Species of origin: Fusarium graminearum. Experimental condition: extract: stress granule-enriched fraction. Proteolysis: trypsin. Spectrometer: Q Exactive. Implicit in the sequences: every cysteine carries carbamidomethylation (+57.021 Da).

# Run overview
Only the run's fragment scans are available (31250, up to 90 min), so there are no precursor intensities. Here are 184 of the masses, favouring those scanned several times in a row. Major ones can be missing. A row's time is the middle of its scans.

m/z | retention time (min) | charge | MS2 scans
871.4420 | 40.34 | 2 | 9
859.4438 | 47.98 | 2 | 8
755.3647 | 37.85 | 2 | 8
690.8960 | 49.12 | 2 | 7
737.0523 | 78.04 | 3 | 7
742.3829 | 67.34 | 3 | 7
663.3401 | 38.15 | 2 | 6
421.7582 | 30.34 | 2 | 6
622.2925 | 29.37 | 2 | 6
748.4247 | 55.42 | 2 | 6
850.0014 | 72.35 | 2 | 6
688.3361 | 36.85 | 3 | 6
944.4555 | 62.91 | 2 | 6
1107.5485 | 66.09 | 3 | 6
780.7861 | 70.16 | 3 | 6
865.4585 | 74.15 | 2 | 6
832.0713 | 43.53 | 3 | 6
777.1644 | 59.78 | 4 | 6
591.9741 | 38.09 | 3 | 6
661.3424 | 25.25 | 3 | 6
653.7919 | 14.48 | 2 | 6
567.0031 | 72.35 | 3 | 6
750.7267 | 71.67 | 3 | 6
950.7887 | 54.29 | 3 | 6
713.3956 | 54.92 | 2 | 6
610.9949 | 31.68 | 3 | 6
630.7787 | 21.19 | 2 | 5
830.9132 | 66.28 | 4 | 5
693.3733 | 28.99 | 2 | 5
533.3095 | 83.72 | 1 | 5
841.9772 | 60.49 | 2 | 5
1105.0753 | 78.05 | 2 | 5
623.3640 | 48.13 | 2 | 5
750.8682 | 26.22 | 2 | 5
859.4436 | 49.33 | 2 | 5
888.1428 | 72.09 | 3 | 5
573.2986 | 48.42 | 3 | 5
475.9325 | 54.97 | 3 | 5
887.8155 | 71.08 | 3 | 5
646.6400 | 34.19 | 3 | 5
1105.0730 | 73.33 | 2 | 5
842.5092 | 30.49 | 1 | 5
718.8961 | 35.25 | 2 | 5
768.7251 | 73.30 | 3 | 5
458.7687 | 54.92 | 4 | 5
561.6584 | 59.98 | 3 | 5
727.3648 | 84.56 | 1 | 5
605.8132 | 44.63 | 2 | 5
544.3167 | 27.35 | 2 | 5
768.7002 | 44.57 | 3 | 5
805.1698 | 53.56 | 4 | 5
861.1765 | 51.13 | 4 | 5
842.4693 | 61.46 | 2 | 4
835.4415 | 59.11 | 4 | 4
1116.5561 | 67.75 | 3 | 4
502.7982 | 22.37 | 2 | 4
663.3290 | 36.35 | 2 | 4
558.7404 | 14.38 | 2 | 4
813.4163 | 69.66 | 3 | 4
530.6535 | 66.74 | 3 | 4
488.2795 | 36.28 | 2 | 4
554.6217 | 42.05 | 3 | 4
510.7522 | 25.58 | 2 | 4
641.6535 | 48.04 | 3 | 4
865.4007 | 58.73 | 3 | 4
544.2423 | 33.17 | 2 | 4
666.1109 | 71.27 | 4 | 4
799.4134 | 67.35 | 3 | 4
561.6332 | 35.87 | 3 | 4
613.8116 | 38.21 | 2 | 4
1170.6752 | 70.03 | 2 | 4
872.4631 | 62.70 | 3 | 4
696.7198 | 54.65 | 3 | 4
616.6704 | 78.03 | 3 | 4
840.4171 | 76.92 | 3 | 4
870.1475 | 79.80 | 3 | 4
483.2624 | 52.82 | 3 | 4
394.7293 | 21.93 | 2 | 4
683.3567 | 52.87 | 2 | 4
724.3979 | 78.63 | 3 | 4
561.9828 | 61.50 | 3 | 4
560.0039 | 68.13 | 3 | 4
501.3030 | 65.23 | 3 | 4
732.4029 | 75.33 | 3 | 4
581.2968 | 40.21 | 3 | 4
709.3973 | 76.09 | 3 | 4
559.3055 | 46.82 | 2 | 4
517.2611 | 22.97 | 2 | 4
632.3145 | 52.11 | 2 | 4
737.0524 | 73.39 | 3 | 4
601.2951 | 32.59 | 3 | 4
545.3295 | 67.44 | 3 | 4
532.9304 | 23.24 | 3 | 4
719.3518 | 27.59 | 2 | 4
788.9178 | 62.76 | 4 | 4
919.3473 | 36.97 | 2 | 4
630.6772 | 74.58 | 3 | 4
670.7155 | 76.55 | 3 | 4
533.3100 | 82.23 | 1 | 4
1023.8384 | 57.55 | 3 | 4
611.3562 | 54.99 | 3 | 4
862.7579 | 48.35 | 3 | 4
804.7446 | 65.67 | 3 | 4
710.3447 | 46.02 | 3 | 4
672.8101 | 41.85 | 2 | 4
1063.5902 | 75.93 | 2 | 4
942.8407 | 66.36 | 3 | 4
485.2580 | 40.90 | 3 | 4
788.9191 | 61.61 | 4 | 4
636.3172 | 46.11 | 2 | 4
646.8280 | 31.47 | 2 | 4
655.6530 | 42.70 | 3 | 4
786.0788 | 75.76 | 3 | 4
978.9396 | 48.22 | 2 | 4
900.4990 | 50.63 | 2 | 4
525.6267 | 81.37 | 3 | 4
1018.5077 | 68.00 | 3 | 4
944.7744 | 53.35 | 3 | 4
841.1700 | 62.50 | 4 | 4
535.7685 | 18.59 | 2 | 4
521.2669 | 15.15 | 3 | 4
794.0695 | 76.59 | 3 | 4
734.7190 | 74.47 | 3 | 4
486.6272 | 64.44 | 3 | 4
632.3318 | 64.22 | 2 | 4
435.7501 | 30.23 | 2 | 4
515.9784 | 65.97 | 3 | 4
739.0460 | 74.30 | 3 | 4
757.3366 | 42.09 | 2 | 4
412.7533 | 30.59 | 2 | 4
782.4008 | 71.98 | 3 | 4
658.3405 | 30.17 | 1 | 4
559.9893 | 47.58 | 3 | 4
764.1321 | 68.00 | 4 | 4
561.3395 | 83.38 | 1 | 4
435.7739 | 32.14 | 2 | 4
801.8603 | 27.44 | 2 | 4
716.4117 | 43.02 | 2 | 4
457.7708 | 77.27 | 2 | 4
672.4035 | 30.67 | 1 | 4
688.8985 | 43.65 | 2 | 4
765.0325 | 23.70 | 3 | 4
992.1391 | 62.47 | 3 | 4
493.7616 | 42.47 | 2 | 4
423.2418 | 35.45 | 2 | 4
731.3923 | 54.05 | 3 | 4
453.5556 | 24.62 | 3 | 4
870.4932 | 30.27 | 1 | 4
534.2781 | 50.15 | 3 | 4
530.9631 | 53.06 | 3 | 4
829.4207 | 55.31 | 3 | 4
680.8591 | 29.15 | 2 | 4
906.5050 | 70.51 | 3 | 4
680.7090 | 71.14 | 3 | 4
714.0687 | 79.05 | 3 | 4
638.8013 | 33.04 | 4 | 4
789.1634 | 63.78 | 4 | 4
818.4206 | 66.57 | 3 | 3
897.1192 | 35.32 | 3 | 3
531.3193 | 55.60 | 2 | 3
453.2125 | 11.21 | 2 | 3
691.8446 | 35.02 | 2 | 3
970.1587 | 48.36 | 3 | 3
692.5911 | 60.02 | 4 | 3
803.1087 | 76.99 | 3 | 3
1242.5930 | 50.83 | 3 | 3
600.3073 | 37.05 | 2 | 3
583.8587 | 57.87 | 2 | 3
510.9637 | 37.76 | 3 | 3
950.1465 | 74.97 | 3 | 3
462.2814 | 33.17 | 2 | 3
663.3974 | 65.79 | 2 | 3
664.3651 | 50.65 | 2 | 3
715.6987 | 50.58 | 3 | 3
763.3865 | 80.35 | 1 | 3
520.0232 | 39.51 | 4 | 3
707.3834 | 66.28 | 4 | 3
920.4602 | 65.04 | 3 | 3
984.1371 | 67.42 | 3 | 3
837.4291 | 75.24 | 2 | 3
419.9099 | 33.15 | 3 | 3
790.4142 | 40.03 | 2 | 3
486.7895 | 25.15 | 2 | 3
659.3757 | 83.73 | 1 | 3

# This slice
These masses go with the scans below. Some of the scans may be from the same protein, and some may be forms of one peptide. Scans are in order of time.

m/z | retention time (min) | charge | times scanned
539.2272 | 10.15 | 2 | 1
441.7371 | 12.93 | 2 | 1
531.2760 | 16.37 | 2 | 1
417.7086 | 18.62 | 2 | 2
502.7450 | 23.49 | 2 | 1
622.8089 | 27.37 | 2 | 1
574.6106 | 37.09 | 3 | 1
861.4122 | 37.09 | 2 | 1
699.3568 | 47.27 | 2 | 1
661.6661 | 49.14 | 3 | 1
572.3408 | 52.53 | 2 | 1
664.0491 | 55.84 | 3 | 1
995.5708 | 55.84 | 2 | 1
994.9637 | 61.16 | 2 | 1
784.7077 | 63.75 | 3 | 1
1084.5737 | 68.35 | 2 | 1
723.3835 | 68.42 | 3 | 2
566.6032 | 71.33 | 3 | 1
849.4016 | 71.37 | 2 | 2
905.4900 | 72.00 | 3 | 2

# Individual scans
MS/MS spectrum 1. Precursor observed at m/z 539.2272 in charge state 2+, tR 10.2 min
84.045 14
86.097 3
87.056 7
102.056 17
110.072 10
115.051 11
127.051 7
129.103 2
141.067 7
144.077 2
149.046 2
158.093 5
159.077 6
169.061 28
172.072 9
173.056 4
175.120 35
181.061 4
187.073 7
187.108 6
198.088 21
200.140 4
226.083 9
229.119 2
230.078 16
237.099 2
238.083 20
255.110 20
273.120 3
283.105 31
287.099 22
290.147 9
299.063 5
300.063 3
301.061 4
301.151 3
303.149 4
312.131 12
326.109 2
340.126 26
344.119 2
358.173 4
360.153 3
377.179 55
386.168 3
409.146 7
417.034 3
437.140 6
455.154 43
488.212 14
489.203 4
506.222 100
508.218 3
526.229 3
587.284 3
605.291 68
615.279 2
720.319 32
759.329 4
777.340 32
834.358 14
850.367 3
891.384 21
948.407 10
Peak identities:
y1: 175.120
y2: 290.147
y3: 377.179
y4: 506.222
y5: 605.291
y5(2+): 303.149
y6: 720.319
y7: 777.340
y8: 834.358
y9: 891.384
y10: 948.407
b2: 187.073
y1-17: 158.093
y2-17: 273.120
y3-17: 360.153
y4-18: 488.212
y5-18: 587.284
y7-18: 759.329
b2-18: 169.061
b3-18: 226.083
b4-18: 283.105
b5-18: 340.126
b6-18: 455.154
a1: 102.056
a2: 159.077
internal GG-28: 87.056
internal GG: 115.051
internal GGG: 172.072
internal GD: 173.056
internal VE: 229.119
internal GGD: 230.078
internal GGGD: 287.099
Imm-E-18: 84.045
Interpretation: EGGGGDVESDR
How sure: 99%
Protein: PCI domain-containing protein (FUG_LOCUS562620, A0A2H3GPT9, Gibberella zeae)

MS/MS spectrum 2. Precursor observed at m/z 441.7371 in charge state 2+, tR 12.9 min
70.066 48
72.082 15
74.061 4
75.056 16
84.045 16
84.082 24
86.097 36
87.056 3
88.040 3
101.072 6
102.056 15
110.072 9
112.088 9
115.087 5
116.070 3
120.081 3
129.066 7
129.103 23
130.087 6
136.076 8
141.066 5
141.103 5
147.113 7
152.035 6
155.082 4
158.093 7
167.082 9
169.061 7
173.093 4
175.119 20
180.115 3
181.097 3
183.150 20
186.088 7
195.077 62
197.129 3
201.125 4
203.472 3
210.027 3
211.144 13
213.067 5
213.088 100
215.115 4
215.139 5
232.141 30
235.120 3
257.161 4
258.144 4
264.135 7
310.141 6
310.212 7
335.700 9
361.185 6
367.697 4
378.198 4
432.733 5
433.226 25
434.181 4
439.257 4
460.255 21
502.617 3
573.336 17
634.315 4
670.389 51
Peak identities: none
Interpretation: unassigned

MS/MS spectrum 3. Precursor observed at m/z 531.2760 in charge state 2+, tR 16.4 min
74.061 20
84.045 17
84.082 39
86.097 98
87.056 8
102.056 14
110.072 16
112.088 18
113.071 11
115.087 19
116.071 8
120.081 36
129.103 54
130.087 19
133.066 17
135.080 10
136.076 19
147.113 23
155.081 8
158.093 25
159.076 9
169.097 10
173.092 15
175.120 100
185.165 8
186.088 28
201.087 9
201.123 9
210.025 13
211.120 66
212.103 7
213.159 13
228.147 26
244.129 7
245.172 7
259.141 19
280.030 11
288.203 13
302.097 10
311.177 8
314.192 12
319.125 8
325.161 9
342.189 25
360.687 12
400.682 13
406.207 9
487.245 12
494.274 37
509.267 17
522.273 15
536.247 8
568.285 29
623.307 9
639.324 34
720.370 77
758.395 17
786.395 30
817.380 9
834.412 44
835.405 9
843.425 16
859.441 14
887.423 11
Peak identities:
y1: 175.120
y4: 494.274
y6: 720.370
y6(2+): 360.687
y7: 834.412
b2: 228.147
b3: 342.189
b5: 568.285
b6: 639.324
b7: 786.395
y1-17: 158.093
y2-17: 259.141
y3-17: 406.207
y7-17: 817.380
y8-17(2+): 487.245
b2-17: 211.120
b3-17: 325.161
a3: 314.192
a7: 758.395
parent-18(2+): 522.273
internal EA-28: 173.092
internal EA: 201.087
internal NP: 212.103
Imm-T: 74.061
Imm-E-18: 84.045
Imm-N: 87.056
Imm-E: 102.056
Imm-R-17: 112.088
Imm-F: 120.081
Interpretation: ARNPEAFTR
How sure: 99%
Protein: PCI domain-containing protein (FUG_LOCUS562620, A0A2H3GPT9, Gibberella zeae)

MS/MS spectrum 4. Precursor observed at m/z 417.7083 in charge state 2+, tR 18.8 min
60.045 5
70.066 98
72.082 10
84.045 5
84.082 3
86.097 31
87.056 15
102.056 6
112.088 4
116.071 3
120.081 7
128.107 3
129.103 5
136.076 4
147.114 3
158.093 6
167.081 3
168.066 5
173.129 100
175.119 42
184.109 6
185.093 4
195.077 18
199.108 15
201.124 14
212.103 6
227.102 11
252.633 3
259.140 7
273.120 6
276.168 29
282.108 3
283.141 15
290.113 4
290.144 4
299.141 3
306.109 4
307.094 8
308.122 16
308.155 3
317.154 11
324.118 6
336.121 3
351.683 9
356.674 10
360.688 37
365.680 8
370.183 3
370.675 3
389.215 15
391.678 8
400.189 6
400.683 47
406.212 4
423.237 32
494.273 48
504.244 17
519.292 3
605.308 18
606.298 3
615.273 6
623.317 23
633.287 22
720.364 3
Relative to scan 3, the neutral mass is about 227.14 Da lighter. The peaks in common include that scan's y1, y4, y6 and y6(2+).
Peak identities:
y1: 175.119
y2: 276.168
y3: 423.237
y4: 494.273
y5: 623.317
y6: 720.364
y6(2+): 360.688
b2: 212.103
y1-17: 158.093
y2-17: 259.140
y3-17: 406.212
y5-18: 605.308
y6-18(2+): 351.683
b2-17: 195.077
b3-17: 324.118
a1: 87.056
a2: 184.109
internal PE-28: 199.108
internal PE: 227.102
Imm-P: 70.066
Imm-E-18: 84.045
Imm-E: 102.056
Imm-R-17: 112.088
Imm-F: 120.081
Interpretation: NPEAFTR
How sure: 99%
Protein: PCI domain-containing protein (FUG_LOCUS562620, A0A2H3GPT9, Gibberella zeae)

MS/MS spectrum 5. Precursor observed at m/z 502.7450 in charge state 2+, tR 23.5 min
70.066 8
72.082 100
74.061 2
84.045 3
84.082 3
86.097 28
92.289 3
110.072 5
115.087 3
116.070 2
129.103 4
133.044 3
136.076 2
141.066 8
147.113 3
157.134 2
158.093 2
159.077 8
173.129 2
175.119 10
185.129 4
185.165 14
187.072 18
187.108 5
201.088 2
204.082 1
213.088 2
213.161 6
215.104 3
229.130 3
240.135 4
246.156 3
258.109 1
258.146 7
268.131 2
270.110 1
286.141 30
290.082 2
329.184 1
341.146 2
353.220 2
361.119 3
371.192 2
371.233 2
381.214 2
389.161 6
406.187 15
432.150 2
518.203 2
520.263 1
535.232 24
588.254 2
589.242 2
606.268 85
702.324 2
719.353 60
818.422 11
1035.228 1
Peak identities:
y1: 175.119
y2: 246.156
y3: 406.187
y4: 535.232
y5: 606.268
y6: 719.353
y7: 818.422
b2: 187.072
b3: 286.141
y1-17: 158.093
y2-17: 229.130
y3-17: 389.161
y4-17: 518.203
y5-18: 588.254
y5-17: 589.242
y6-17: 702.324
b3-18: 268.131
b4-18: 381.214
a2: 159.077
a3: 258.146
internal LA-28: 157.134
internal LA: 185.129
internal VL-28: 185.165
internal DV-28: 187.108
internal AE: 201.088
internal VL: 213.161
internal DV: 215.104
internal EC: 290.082
internal AEC: 361.119
Imm-V: 72.082
Imm-E-18: 84.045
Imm-L/I: 86.097
Imm-C(cam): 133.044
Interpretation: ADVLAECAR
How sure: 99%
Protein: Anthranilate phosphoribosyltransferase (MDCFG202_LOCUS496167, A0A9N8RNA5, Gibberella zeae)

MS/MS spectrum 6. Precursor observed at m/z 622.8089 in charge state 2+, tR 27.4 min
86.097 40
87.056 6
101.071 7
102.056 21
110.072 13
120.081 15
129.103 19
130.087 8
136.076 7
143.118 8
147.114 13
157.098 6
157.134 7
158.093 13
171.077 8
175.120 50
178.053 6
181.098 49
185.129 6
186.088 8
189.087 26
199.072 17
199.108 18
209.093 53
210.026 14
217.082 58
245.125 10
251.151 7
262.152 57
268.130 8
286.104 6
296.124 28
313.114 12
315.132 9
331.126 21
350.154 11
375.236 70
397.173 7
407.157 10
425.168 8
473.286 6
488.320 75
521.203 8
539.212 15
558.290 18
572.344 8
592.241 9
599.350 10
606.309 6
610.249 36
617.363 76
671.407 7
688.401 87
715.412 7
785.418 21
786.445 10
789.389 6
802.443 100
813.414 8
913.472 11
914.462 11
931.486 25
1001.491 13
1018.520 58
Peak identities:
y1: 175.120
y2: 262.152
y3: 375.236
y4: 488.320
y5: 617.363
y6: 688.401
y7: 802.443
y8: 931.486
y9: 1018.520
y10(2+): 558.290
y1-17: 158.093
y2-17: 245.125
y5-18: 599.350
y7-17: 785.418
y8-18: 913.472
y8-17: 914.462
y9-17: 1001.491
b2-18: 209.093
b3-18: 296.124
b4-18: 425.168
b5-18: 539.212
b6-18: 610.249
a1: 102.056
a2: 199.108
internal NA: 186.088
internal SE-28: 189.087
internal SE-18: 199.072
internal SE: 217.082
internal SEN-18: 313.114
internal ENA: 315.132
internal SEN: 331.126
Imm-L/I: 86.097
Imm-N: 87.056
Interpretation: EPSENAEILSR
How sure: 99%
Protein: Anthranilate phosphoribosyltransferase (MDCFG202_LOCUS496167, A0A9N8RNA5, Gibberella zeae)

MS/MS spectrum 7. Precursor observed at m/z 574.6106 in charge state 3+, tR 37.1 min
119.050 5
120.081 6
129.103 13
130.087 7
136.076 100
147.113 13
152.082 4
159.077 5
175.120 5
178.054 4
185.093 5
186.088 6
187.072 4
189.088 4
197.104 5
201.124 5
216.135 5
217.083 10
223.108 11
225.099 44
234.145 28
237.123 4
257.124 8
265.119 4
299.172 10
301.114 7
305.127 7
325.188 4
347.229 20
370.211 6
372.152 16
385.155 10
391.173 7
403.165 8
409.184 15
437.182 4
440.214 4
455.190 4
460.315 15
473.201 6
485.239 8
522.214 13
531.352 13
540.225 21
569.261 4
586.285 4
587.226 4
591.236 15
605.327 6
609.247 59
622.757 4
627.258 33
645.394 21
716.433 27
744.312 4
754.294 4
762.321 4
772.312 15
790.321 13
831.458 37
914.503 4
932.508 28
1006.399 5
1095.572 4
Peak identities:
y1: 147.113
y2: 234.145
y3: 347.229
y4: 460.315
y5: 531.352
y6: 645.394
y7: 716.433
y8: 831.458
y9: 932.508
y10: 1095.572
b2: 225.099
b4: 409.184
b5: 540.225
b6: 627.258
b7: 790.321
b9: 1006.399
y1-18: 129.103
y1-17: 130.087
y2-18: 216.135
y9-18: 914.503
b4-18: 391.173
b5-18: 522.214
b6-18: 609.247
b6-18(2+): 305.127
b7-18: 772.312
b8-18(2+): 437.182
b12-18(2+): 622.757
a2: 197.104
a7: 762.321
internal DA-28: 159.077
internal SP: 185.093
internal AN: 186.088
internal DA: 187.072
internal TD-28: 189.088
internal LS: 201.124
internal TD: 217.083
internal YT-28: 237.123
internal ANA: 257.124
internal YT: 265.119
internal NAL: 299.172
internal DAN: 301.114
internal ANAL: 370.211
internal DANA: 372.152
internal SPSM: 403.165
Imm-Y: 136.076
Interpretation: HSPSMSYTDANALLSK
How sure: 99%
Protein: PCI domain-containing protein (FUG_LOCUS562620, A0A2H3GPT9, Gibberella zeae)

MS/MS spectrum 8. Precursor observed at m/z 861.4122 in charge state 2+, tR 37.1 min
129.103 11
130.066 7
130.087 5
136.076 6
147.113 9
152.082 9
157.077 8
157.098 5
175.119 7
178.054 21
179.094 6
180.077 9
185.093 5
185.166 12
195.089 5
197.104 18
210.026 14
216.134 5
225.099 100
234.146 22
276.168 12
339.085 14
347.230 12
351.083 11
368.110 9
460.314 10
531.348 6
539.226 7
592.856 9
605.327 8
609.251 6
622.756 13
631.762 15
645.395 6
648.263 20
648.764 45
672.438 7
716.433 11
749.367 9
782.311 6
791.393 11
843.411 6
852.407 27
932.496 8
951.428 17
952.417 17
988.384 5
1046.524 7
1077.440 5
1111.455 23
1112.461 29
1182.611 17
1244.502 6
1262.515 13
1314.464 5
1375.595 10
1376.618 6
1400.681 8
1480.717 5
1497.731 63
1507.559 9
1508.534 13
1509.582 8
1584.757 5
Same neutral mass as scan 7, at another charge and at about the same time. Shared peaks include scan 7's b2, y1, y2, y3, y4, y5, y6 and y7.
Peak identities:
y1: 147.113
y2: 234.146
y3: 347.230
y4: 460.314
y5: 531.348
y6: 645.395
y7: 716.433
y11: 1182.611
y13: 1400.681
y14: 1497.731
y14(2+): 749.367
y15: 1584.757
b2: 225.099
b10: 1077.440
b10(2+): 539.226
b12: 1262.515
b12(2+): 631.762
b13: 1375.595
y1-18: 129.103
y1-17: 130.087
y2-18: 216.134
y14-17: 1480.717
b6-18: 609.251
b9-18: 988.384
b12-18: 1244.502
b12-18(2+): 622.756
a2: 197.104
parent-18(2+): 852.407
internal SP-28: 157.098
internal SP: 185.093
Imm-Y: 136.076
Interpretation: HSPSMSYTDANALLSK
How sure: 99%
Protein: PCI domain-containing protein (FUG_LOCUS562620, A0A2H3GPT9, Gibberella zeae)

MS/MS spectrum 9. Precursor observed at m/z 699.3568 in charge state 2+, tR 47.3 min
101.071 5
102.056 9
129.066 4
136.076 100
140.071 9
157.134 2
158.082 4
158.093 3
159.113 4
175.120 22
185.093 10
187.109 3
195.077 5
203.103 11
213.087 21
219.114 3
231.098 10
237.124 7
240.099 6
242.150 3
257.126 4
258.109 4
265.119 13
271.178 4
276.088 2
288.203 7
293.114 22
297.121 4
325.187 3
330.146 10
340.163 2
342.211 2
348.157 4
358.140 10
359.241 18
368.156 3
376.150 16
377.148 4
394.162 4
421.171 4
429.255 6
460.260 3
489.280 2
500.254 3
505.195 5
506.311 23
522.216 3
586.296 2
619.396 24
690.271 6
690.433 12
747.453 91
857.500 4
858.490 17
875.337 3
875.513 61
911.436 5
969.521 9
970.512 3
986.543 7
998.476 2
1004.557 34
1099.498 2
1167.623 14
Peak identities:
y1: 175.120
y2: 288.203
y3: 359.241
y4: 506.311
y5: 619.396
y6: 690.433
y7: 747.453
y8: 875.513
y9: 1004.557
y10: 1167.623
b2: 231.098
b3: 394.162
y1-17: 158.093
y2-17: 271.178
y3-17: 342.211
y4-17: 489.280
y8-17: 858.490
y9-18: 986.543
b2-18: 213.087
b3-18: 376.150
b4-18: 505.195
b6-18: 690.271
a1: 102.056
a2: 203.103
internal GA: 129.066
internal FA: 219.114
internal TY-28: 237.124
internal EQ-18: 240.099
internal GAL: 242.150
internal QGA: 257.126
internal EQ: 258.109
internal TY: 265.119
internal YE: 293.114
internal YEQ: 421.171
Imm-Q: 101.071
Imm-Y: 136.076
Interpretation: ETYEQGALFAIR
How sure: 99%
Protein: PCI domain-containing protein (FUG_LOCUS562620, A0A2H3GPT9, Gibberella zeae)

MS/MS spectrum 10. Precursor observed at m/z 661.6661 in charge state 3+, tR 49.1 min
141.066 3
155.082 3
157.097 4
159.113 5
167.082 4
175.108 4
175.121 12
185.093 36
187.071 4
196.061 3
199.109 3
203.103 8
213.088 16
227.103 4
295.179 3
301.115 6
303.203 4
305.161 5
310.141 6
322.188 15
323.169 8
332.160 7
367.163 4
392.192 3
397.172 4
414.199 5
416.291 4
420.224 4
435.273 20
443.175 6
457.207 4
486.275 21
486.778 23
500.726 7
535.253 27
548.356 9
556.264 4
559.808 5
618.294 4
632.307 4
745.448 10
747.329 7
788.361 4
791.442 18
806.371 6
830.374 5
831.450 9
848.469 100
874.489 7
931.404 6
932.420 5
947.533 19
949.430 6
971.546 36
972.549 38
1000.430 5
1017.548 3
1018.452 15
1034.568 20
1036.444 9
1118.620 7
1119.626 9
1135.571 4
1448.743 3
Peak identities: none
Interpretation: not identified

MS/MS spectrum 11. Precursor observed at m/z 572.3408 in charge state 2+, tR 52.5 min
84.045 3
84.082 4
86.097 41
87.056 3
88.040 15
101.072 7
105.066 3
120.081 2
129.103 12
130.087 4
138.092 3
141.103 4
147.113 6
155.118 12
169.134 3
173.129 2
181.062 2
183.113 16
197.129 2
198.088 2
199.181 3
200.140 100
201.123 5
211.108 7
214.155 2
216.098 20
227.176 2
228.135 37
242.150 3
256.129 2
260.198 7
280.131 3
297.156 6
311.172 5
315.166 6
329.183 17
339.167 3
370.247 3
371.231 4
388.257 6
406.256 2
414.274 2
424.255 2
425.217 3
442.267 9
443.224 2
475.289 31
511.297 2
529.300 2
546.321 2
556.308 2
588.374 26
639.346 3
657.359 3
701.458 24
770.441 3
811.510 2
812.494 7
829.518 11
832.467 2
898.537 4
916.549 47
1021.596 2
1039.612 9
Peak identities:
y1: 147.113
y2: 260.198
y3: 388.257
y4: 475.289
y5: 588.374
y6: 701.458
y7: 829.518
y8: 916.549
b2: 228.135
b3: 315.166
b4: 443.224
b5: 556.308
y1-18: 129.103
y1-17: 130.087
y3-18: 370.247
y3-17: 371.231
y7-18: 811.510
y7-17: 812.494
y7-18(2+): 406.256
y8-18: 898.537
b2-17: 211.108
b3-18: 297.156
b4-18: 425.217
a1: 87.056
a2: 200.140
internal LS-28: 173.129
internal LS-18: 183.113
internal SQ-18: 198.088
internal II-28: 199.181
internal LS: 201.123
internal QI-28: 214.155
internal SQ: 216.098
internal II: 227.176
internal QI: 242.150
internal LSQ-18: 311.172
internal LSQ: 329.183
internal LSQI: 442.267
Imm-Q-17: 84.045
Imm-K-17: 84.082
Imm-L/I: 86.097
Imm-Q: 101.072
Interpretation: NLSQIISQLK
How sure: 99%
Protein: PCI domain-containing protein (FUG_LOCUS562620, A0A2H3GPT9, Gibberella zeae)

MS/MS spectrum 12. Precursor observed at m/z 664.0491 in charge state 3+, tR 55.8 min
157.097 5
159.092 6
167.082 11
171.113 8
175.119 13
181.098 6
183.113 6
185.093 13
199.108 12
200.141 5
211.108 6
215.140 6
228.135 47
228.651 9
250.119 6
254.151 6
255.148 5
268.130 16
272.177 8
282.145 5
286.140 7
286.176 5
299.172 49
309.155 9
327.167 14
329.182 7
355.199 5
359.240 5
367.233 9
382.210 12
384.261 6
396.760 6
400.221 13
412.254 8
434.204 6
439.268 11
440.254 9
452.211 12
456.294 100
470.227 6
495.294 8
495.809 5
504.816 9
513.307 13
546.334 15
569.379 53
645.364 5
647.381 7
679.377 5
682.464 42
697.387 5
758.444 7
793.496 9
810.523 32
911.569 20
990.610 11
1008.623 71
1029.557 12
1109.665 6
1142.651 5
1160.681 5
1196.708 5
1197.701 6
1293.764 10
Peak identities:
y1: 175.119
y3: 359.240
y4: 456.294
y4(2+): 228.651
y5: 569.379
y6: 682.464
y7: 810.523
y8: 911.569
y9: 1008.623
y9(2+): 504.816
y10: 1109.665
y11: 1196.708
y12: 1293.764
y12(2+): 647.381
b2: 228.135
b3: 299.172
b4: 412.254
b5: 513.307
b7: 697.387
y4-17: 439.268
y7-17: 793.496
y9-18: 990.610
y9-18(2+): 495.809
y10-18(2+): 546.334
b2-17: 211.108
b3-17: 282.145
b5-18: 495.294
b7-18: 679.377
a2: 200.141
a4: 384.261
internal PS-28: 157.097
internal PS-18: 167.082
internal TP-28: 171.113
internal TP-18: 181.098
internal PS: 185.093
internal TP: 199.108
internal LT: 215.140
internal TPS-18: 268.130
internal TPS: 286.140
internal ALT: 286.176
internal PTQ-18: 309.155
internal PTQ: 327.167
internal NALT: 400.221
internal PTQL: 440.254
internal PSPST: 470.227
y11 iso1: 1197.701
Interpretation: LNALTPSPSTPTQLLPLAR
How sure: 99%
Protein: PCI domain-containing protein (FUG_LOCUS562620, A0A2H3GPT9, Gibberella zeae)

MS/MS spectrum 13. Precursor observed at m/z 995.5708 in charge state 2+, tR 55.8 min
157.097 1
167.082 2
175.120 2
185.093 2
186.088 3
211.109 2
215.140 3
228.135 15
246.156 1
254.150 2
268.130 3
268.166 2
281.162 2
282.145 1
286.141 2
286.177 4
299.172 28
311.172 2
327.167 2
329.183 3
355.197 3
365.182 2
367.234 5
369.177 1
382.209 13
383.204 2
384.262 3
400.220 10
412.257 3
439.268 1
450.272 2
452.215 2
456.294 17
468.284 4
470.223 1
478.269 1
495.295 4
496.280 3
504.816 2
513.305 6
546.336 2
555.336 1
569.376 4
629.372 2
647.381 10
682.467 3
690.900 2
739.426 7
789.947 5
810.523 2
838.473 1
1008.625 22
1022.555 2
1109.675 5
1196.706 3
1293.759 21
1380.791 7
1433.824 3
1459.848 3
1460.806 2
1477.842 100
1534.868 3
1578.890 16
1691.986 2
Same neutral mass as scan 12, in a different charge state and at about the same time. Shared peaks include scan 12's y6, y7, y9, y9(2+), y10, y11, y12 and y12(2+).
Peak identities:
y1: 175.120
y2: 246.156
y4: 456.294
y5: 569.376
y6: 682.467
y7: 810.523
y9: 1008.625
y9(2+): 504.816
y10: 1109.675
y10(2+): 555.336
y11: 1196.706
y12: 1293.759
y12(2+): 647.381
y13: 1380.791
y13(2+): 690.900
y14: 1477.842
y14(2+): 739.426
y15: 1578.890
y15(2+): 789.947
y16: 1691.986
b2: 228.135
b3: 299.172
b4: 412.257
b5: 513.305
b15: 1534.868
y4-17: 439.268
y10-18(2+): 546.336
y14-17: 1460.806
b2-17: 211.109
b3-18: 281.162
b3-17: 282.145
b5-18: 495.295
b5-17: 496.280
a4: 384.262
internal PS-28: 157.097
internal PS-18: 167.082
internal PS: 185.093
internal NA: 186.088
internal LT: 215.140
internal TPS-18: 268.130
internal ALT-18: 268.166
internal TPS: 286.141
internal ALT: 286.177
internal PTQ: 327.167
internal PSPS: 369.177
internal NALT: 400.220
Interpretation: LNALTPSPSTPTQLLPLAR
How sure: 99%
Protein: PCI domain-containing protein (FUG_LOCUS562620, A0A2H3GPT9, Gibberella zeae)

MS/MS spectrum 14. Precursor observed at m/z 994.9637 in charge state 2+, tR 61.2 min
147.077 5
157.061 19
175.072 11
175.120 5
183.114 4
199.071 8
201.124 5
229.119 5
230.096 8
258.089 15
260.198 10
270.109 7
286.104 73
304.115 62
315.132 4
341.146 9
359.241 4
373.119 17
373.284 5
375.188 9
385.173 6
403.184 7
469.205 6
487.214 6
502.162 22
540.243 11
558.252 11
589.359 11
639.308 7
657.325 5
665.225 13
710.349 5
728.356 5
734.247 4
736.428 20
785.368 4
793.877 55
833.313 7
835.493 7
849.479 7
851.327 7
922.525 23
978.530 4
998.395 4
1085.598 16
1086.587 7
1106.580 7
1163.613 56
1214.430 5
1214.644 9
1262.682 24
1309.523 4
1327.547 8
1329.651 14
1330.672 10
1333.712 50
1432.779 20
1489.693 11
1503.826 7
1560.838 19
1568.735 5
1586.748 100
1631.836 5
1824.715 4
Peak identities:
y2: 260.198
y3: 373.284
y5: 589.359
y6: 736.428
y7: 835.493
y8: 922.525
y9: 1085.598
y10: 1214.644
y11: 1329.651
y12: 1489.693
y13: 1586.748
y13(2+): 793.877
b2: 175.072
b3: 304.115
b4: 403.184
y13-18: 1568.735
y13-17(2+): 785.368
b2-18: 157.061
b3-18: 286.104
b4-18: 385.173
a2: 147.077
a4: 375.188
internal EV-28: 201.124
internal EV: 229.119
internal PCD: 373.119
internal PCDE: 502.162
internal PCDEY: 665.225
Interpretation: SSEVPCDEYSVFSEILK
How sure: 99%
Protein: PCI domain-containing protein (FUG_LOCUS562620, A0A2H3GPT9, Gibberella zeae)
Probably co-isolated: DATAAGAVAVGQETLFEAIR, charge 2, m/z 995.52; its peaks: y1 175.120, y3 359.241, b6 487.214, b7 558.252, b8 657.325, b9 728.356, y8 978.530, y10 1163.613, y11 1262.682, y12 1333.712, y13 1432.779, y14 1503.826, y15 1560.838

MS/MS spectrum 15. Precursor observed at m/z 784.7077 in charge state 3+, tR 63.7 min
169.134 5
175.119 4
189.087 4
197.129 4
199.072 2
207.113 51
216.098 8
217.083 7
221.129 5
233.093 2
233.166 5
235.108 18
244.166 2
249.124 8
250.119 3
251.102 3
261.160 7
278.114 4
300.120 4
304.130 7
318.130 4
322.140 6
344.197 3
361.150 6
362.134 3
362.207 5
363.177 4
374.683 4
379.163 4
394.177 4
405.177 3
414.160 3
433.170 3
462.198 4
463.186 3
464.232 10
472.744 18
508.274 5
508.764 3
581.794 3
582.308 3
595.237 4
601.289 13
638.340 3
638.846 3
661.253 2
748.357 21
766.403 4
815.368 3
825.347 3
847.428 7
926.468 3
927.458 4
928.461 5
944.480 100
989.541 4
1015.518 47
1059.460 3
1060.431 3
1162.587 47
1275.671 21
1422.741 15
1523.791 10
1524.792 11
Peak identities:
y1: 175.119
y4: 464.232
y5: 601.289
y6: 748.357
y6(2+): 374.683
y7: 847.428
y8: 944.480
y8(2+): 472.744
y9: 1015.518
y10: 1162.587
y10(2+): 581.794
y11: 1275.671
y11(2+): 638.340
y12: 1422.741
y13: 1523.791
b2: 235.108
b3: 322.140
y8-18: 926.468
y8-17: 927.458
b3-18: 304.130
b4-18: 433.170
b9-17: 1060.431
a2: 207.113
internal PV-28: 169.134
internal SE-28: 189.087
internal PV: 197.129
internal SE-18: 199.072
internal TN: 216.098
internal SE: 217.083
internal TF-28: 221.129
internal YS-18: 233.093
internal FL-28: 233.166
internal TF: 249.124
internal NY-28: 250.119
internal YS: 251.102
internal FL: 261.160
internal NY: 278.114
internal SET-18: 300.120
internal SET: 318.130
internal PVF: 344.197
internal TNY-18: 361.150
internal TFL: 362.207
internal TNY: 379.163
internal PVFHT: 582.308
y11(2+) iso1: 638.846
y13 iso1: 1524.792
Interpretation: AYSETNYTFLFAPVFHTGMR
How sure: 99%
Protein: Anthranilate phosphoribosyltransferase (MDCFG202_LOCUS496167, A0A9N8RNA5, Gibberella zeae)

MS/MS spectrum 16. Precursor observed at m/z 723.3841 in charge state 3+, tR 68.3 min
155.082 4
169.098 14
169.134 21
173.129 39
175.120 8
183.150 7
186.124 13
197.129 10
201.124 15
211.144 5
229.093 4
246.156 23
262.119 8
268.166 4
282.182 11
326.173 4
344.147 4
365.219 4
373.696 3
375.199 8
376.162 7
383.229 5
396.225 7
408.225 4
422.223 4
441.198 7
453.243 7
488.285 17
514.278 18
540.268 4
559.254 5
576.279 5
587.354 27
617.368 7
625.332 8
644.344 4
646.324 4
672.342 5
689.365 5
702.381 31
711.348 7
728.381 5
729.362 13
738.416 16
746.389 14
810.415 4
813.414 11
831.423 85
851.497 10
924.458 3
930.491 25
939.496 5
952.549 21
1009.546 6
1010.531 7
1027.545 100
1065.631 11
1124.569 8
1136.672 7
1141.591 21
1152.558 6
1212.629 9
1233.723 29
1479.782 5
Peak identities:
y1: 175.120
y2: 246.156
y3: 375.199
y4: 488.285
y5: 587.354
y6: 702.381
y7: 831.423
y8: 930.491
y9(2+): 514.278
y11: 1212.629
y14: 1479.782
b2: 201.124
b5: 576.279
b6: 689.365
b7: 746.389
b11: 1141.591
y7-18: 813.414
b5-17: 559.254
b6-17: 672.342
b7-18: 728.381
b7-17: 729.362
b9-17: 939.496
b10-18: 1009.546
b10-17: 1010.531
b11-17: 1124.569
a2: 173.129
internal GP: 155.082
internal PV-28: 169.134
internal PL-28: 183.150
internal PV: 197.129
internal PL: 211.144
internal NN: 229.093
internal FN: 262.119
internal LGP: 268.166
internal PLA: 282.182
internal PVE: 326.173
internal VED: 344.147
internal FNN: 376.162
internal PLAN: 396.225
internal PVED: 441.198
internal PVEDV: 540.268
Interpretation: TVFNNLGPLANPVEDVLEAR
How sure: 99%
Protein: Anthranilate phosphoribosyltransferase (MDCFG202_LOCUS496167, A0A9N8RNA5, Gibberella zeae)

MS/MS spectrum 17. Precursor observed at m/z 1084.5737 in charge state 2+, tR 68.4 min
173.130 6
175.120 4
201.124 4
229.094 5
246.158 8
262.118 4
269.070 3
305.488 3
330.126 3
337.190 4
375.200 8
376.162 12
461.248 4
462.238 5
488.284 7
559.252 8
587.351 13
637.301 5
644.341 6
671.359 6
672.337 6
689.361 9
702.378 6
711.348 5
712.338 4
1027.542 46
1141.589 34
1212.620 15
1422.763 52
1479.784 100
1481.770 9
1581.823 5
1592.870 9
The same neutral mass as scan 16, at another charge and at about the same time. The peaks in common include scan 16's y1, y2, y3, y4, y5, y6, y11 and y14.
Peak identities:
y1: 175.120
y2: 246.158
y3: 375.200
y4: 488.284
y5: 587.351
y6: 702.378
y11: 1212.620
y13: 1422.763
y14: 1479.784
y15: 1592.870
b2: 201.124
b4: 462.238
b6: 689.361
b10: 1027.542
b11: 1141.589
b5-17: 559.252
b6-18: 671.359
b6-17: 672.337
a2: 173.130
internal NN: 229.094
internal FN: 262.118
internal FNN: 376.162
Interpretation: TVFNNLGPLANPVEDVLEAR
How sure: 99%
Protein: Anthranilate phosphoribosyltransferase (MDCFG202_LOCUS496167, A0A9N8RNA5, Gibberella zeae)

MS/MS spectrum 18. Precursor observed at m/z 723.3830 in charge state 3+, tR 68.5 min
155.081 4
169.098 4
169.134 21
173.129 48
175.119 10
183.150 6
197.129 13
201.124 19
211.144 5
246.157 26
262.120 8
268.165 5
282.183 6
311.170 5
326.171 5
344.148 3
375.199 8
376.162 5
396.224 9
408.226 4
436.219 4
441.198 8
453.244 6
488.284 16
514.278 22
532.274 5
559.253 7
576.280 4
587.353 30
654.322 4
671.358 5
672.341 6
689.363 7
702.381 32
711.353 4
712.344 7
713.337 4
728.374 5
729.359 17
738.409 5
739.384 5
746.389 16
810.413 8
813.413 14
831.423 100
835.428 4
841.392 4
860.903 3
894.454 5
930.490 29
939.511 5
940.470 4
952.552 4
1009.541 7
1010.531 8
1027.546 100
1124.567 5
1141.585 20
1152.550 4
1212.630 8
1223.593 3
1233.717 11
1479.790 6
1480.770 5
Same precursor as scan 16 and at about the same time. Shared peaks include scan 16's y4, y5, y6, y7, y8, y9(2+), y11 and y14.
Peak identities:
y1: 175.119
y2: 246.157
y3: 375.199
y4: 488.284
y5: 587.353
y6: 702.381
y7: 831.423
y8: 930.490
y9(2+): 514.278
y11: 1212.630
y14: 1479.790
b2: 201.124
b5: 576.280
b6: 689.363
b7: 746.389
y7-18: 813.413
b5-17: 559.253
b6-18: 671.358
b6-17: 672.341
b7-18: 728.374
b7-17: 729.359
b10-18: 1009.541
b10-17: 1010.531
b11-17: 1124.567
a2: 173.129
internal GP: 155.081
internal PV-28: 169.134
internal PL-28: 183.150
internal PV: 197.129
internal PL: 211.144
internal FN: 262.120
internal LGP: 268.165
internal PLA: 282.183
internal NPV: 311.170
internal PVE: 326.171
internal VED: 344.148
internal FNN: 376.162
internal PLAN: 396.224
internal PVED: 441.198
Interpretation: TVFNNLGPLANPVEDVLEAR
How sure: 99%
Protein: Anthranilate phosphoribosyltransferase (MDCFG202_LOCUS496167, A0A9N8RNA5, Gibberella zeae)

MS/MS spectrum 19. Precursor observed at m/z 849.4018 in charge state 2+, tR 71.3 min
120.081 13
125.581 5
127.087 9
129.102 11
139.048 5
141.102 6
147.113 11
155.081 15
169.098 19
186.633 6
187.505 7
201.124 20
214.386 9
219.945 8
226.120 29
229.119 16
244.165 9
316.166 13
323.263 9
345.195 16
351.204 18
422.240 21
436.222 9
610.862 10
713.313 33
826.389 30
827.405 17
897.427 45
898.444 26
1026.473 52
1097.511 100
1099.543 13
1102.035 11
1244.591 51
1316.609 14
Peak identities:
y1: 147.113
y3: 351.204
y4: 422.240
y6: 713.313
y7: 826.389
y8: 897.427
y9: 1026.473
y10: 1097.511
y11: 1244.591
b2: 229.119
y1-18: 129.102
b5-18: 436.222
a2: 201.124
internal GP-28: 127.087
internal PA-28: 141.102
internal GP: 155.081
internal PA: 169.098
internal GPA: 226.120
internal PAF: 316.166
Imm-F: 120.081
Interpretation: DLGPAFAEALCMAGFK
How sure: 99%
Protein: Anthranilate phosphoribosyltransferase (MDCFG202_LOCUS496167, A0A9N8RNA5, Gibberella zeae)

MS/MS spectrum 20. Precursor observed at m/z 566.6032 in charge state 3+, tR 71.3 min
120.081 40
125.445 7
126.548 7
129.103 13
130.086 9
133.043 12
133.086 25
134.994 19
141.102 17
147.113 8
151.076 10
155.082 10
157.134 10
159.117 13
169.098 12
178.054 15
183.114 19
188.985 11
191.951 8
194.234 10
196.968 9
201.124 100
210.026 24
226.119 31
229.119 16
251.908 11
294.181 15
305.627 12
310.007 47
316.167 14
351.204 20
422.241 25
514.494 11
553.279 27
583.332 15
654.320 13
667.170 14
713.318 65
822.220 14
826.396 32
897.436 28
Same neutral mass as scan 19, in a different charge state and at about the same time. Recurring here: that scan's b2, y1, y3, y4, y6, y7 and y8.
Peak identities:
y1: 147.113
y2: 294.181
y3: 351.204
y4: 422.241
y5: 553.279
y6: 713.318
y7: 826.396
y8: 897.436
b2: 229.119
y1-18: 129.103
y1-17: 130.086
b7-18: 654.320
a2: 201.124
internal PA-28: 141.102
internal GP: 155.082
internal PA: 169.098
internal GPA: 226.119
internal PAF: 316.167
Imm-F: 120.081
Imm-C(cam): 133.043
Interpretation: DLGPAFAEALCMAGFK
How sure: 99%
Protein: Anthranilate phosphoribosyltransferase (MDCFG202_LOCUS496167, A0A9N8RNA5, Gibberella zeae)

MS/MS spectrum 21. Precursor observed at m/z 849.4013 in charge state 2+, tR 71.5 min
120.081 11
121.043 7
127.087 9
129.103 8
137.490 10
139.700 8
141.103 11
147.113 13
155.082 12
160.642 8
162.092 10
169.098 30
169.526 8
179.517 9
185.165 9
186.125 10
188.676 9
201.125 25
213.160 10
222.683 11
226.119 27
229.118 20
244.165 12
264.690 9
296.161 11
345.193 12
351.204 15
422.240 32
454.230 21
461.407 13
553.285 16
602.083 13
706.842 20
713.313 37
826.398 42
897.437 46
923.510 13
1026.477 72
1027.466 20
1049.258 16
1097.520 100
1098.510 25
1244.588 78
The same neutral mass as scan 20, in a different charge state and at about the same time. The peaks in common include scan 20's b2, y1, y3, y4, y5, y6, y7 and y8.
Peak identities:
y1: 147.113
y3: 351.204
y4: 422.240
y5: 553.285
y6: 713.313
y7: 826.398
y8: 897.437
y9: 1026.477
y10: 1097.520
y11: 1244.588
y13(2+): 706.842
b2: 229.118
b5: 454.230
y1-18: 129.103
a2: 201.125
internal GP-28: 127.087
internal PA-28: 141.103
internal GP: 155.082
internal PA: 169.098
internal GPA: 226.119
Imm-F: 120.081
Interpretation: DLGPAFAEALCMAGFK
How sure: 99%
Protein: Anthranilate phosphoribosyltransferase (MDCFG202_LOCUS496167, A0A9N8RNA5, Gibberella zeae)

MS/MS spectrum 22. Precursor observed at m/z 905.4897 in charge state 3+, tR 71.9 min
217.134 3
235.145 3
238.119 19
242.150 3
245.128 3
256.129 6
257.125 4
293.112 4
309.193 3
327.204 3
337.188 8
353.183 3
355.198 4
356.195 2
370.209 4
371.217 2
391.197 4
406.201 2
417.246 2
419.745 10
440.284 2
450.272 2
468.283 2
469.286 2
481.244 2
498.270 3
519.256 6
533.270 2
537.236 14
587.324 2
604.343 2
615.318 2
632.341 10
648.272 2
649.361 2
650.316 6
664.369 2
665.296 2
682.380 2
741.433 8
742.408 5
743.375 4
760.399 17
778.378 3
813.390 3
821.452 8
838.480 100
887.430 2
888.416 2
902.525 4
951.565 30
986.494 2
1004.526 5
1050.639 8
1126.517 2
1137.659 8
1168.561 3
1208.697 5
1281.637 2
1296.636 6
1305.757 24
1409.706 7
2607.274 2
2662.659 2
Peak identities:
y3: 417.246
y6: 741.433
y6(2+): 371.217
y7: 838.480
y7(2+): 419.745
y8: 951.565
y9: 1050.639
y10: 1137.659
y11: 1208.697
y12: 1305.757
b3: 391.197
b4: 519.256
b5: 632.341
b6: 760.399
b8: 1004.526
b10: 1296.636
b11: 1409.706
y7-17: 821.452
b2-18: 245.128
b5-17: 615.318
b6-17: 743.375
b8-18: 986.494
a2: 235.145
a5: 604.343
internal PAS-18: 238.119
internal QL: 242.150
internal PAS: 256.129
internal QQ: 257.125
internal YE: 293.112
internal PASV: 355.198
internal VQQ: 356.195
internal QQL: 370.209
internal YEL: 406.201
internal PASVL: 468.283
internal QQLQ: 498.270
internal PFYE: 537.236
internal PFYEL: 650.316
internal PPNLLE: 664.369
Interpretation: YVQQLQPFYELPASVLPPNLLER
How sure: 99%
Protein: PCI domain-containing protein (FUG_LOCUS562620, A0A2H3GPT9, Gibberella zeae)

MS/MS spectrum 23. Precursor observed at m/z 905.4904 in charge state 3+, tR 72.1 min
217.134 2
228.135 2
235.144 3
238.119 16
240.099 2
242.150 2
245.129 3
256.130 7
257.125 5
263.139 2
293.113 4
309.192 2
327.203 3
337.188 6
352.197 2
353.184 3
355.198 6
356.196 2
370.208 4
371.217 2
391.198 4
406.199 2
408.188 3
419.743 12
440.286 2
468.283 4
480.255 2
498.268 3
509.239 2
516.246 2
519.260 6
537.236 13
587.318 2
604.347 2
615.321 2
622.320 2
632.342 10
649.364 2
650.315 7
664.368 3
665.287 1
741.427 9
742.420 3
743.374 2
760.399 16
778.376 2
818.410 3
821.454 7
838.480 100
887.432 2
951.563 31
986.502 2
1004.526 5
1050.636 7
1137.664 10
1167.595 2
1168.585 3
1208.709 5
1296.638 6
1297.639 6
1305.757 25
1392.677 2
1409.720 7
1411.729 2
The same precursor as scan 22 and at about the same time. Recurring here: that scan's y6(2+), y7, y7(2+), y8, y9, y10, y11 and y12.
Peak identities:
y6: 741.427
y6(2+): 371.217
y7: 838.480
y7(2+): 419.743
y8: 951.563
y9: 1050.636
y10: 1137.664
y11: 1208.709
y12: 1305.757
b2: 263.139
b3: 391.198
b4: 519.260
b5: 632.342
b6: 760.399
b8: 1004.526
b9: 1167.595
b10: 1296.638
b11: 1409.720
y7-17: 821.454
b2-18: 245.129
b5-17: 615.321
b6-17: 743.374
b8-18: 986.502
b11-17: 1392.677
a2: 235.144
a5: 604.347
internal VQ: 228.135
internal PAS-18: 238.119
internal QL: 242.150
internal PAS: 256.130
internal QQ: 257.125
internal YE: 293.113
internal PASV: 355.198
internal VQQ: 356.196
internal QQL: 370.208
internal YEL: 406.199
internal PASVL: 468.283
internal QQLQ: 498.268
internal PFYE: 537.236
internal PFYEL: 650.315
internal PPNLLE: 664.368
b10 iso1: 1297.639
Interpretation: YVQQLQPFYELPASVLPPNLLER
How sure: 99%
Protein: PCI domain-containing protein (FUG_LOCUS562620, A0A2H3GPT9, Gibberella zeae)

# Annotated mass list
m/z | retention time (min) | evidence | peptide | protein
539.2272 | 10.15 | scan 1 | EGGGGDVESDR | PCI domain-containing protein (A0A2H3GPT9)
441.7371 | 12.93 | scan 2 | unknown | -
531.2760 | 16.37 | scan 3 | ARNPEAFTR | PCI domain-containing protein (A0A2H3GPT9)
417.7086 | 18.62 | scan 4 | NPEAFTR | PCI domain-containing protein (A0A2H3GPT9)
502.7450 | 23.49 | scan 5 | ADVLAECAR | Anthranilate phosphoribosyltransferase (A0A9N8RNA5)
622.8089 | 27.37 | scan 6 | EPSENAEILSR | Anthranilate phosphoribosyltransferase (A0A9N8RNA5)
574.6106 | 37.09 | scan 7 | HSPSMSYTDANALLSK | PCI domain-containing protein (A0A2H3GPT9)
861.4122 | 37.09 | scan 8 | HSPSMSYTDANALLSK | PCI domain-containing protein (A0A2H3GPT9)
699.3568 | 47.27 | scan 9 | ETYEQGALFAIR | PCI domain-containing protein (A0A2H3GPT9)
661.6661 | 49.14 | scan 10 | unknown | -
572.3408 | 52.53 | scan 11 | NLSQIISQLK | PCI domain-containing protein (A0A2H3GPT9)
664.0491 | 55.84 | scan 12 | LNALTPSPSTPTQLLPLAR | PCI domain-containing protein (A0A2H3GPT9)
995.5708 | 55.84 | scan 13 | LNALTPSPSTPTQLLPLAR | PCI domain-containing protein (A0A2H3GPT9)
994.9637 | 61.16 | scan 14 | SSEVPCDEYSVFSEILK | PCI domain-containing protein (A0A2H3GPT9)
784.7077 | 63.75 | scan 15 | AYSETNYTFLFAPVFHTGMR | Anthranilate phosphoribosyltransferase (A0A9N8RNA5)
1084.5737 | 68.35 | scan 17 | TVFNNLGPLANPVEDVLEAR | Anthranilate phosphoribosyltransferase (A0A9N8RNA5)
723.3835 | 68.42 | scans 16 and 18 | TVFNNLGPLANPVEDVLEAR | Anthranilate phosphoribosyltransferase (A0A9N8RNA5)
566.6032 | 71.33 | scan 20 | DLGPAFAEALCMAGFK | Anthranilate phosphoribosyltransferase (A0A9N8RNA5)
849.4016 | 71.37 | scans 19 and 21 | DLGPAFAEALCMAGFK | Anthranilate phosphoribosyltransferase (A0A9N8RNA5)
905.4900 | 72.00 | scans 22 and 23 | YVQQLQPFYELPASVLPPNLLER | PCI domain-containing protein (A0A2H3GPT9)

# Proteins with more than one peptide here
- Scans 1, 3, 4, 7, 8, 9, 11, 12, 13, 14, 22 and 23: 9 peptides of PCI domain-containing protein (FUG_LOCUS562620, A0A2H3GPT9, Gibberella zeae). These scans cover residues 5-30, 38-100, 131-141 and 167-183 of its 270 residues.
- Scans 5, 6, 15, 16, 17, 18, 19, 20 and 21: 5 peptides of Anthranilate phosphoribosyltransferase (MDCFG202_LOCUS496167, A0A9N8RNA5, Gibberella zeae). These scans cover residues 125-133, 234-253, 266-285, 293-308 and 368-378 of its 466 residues.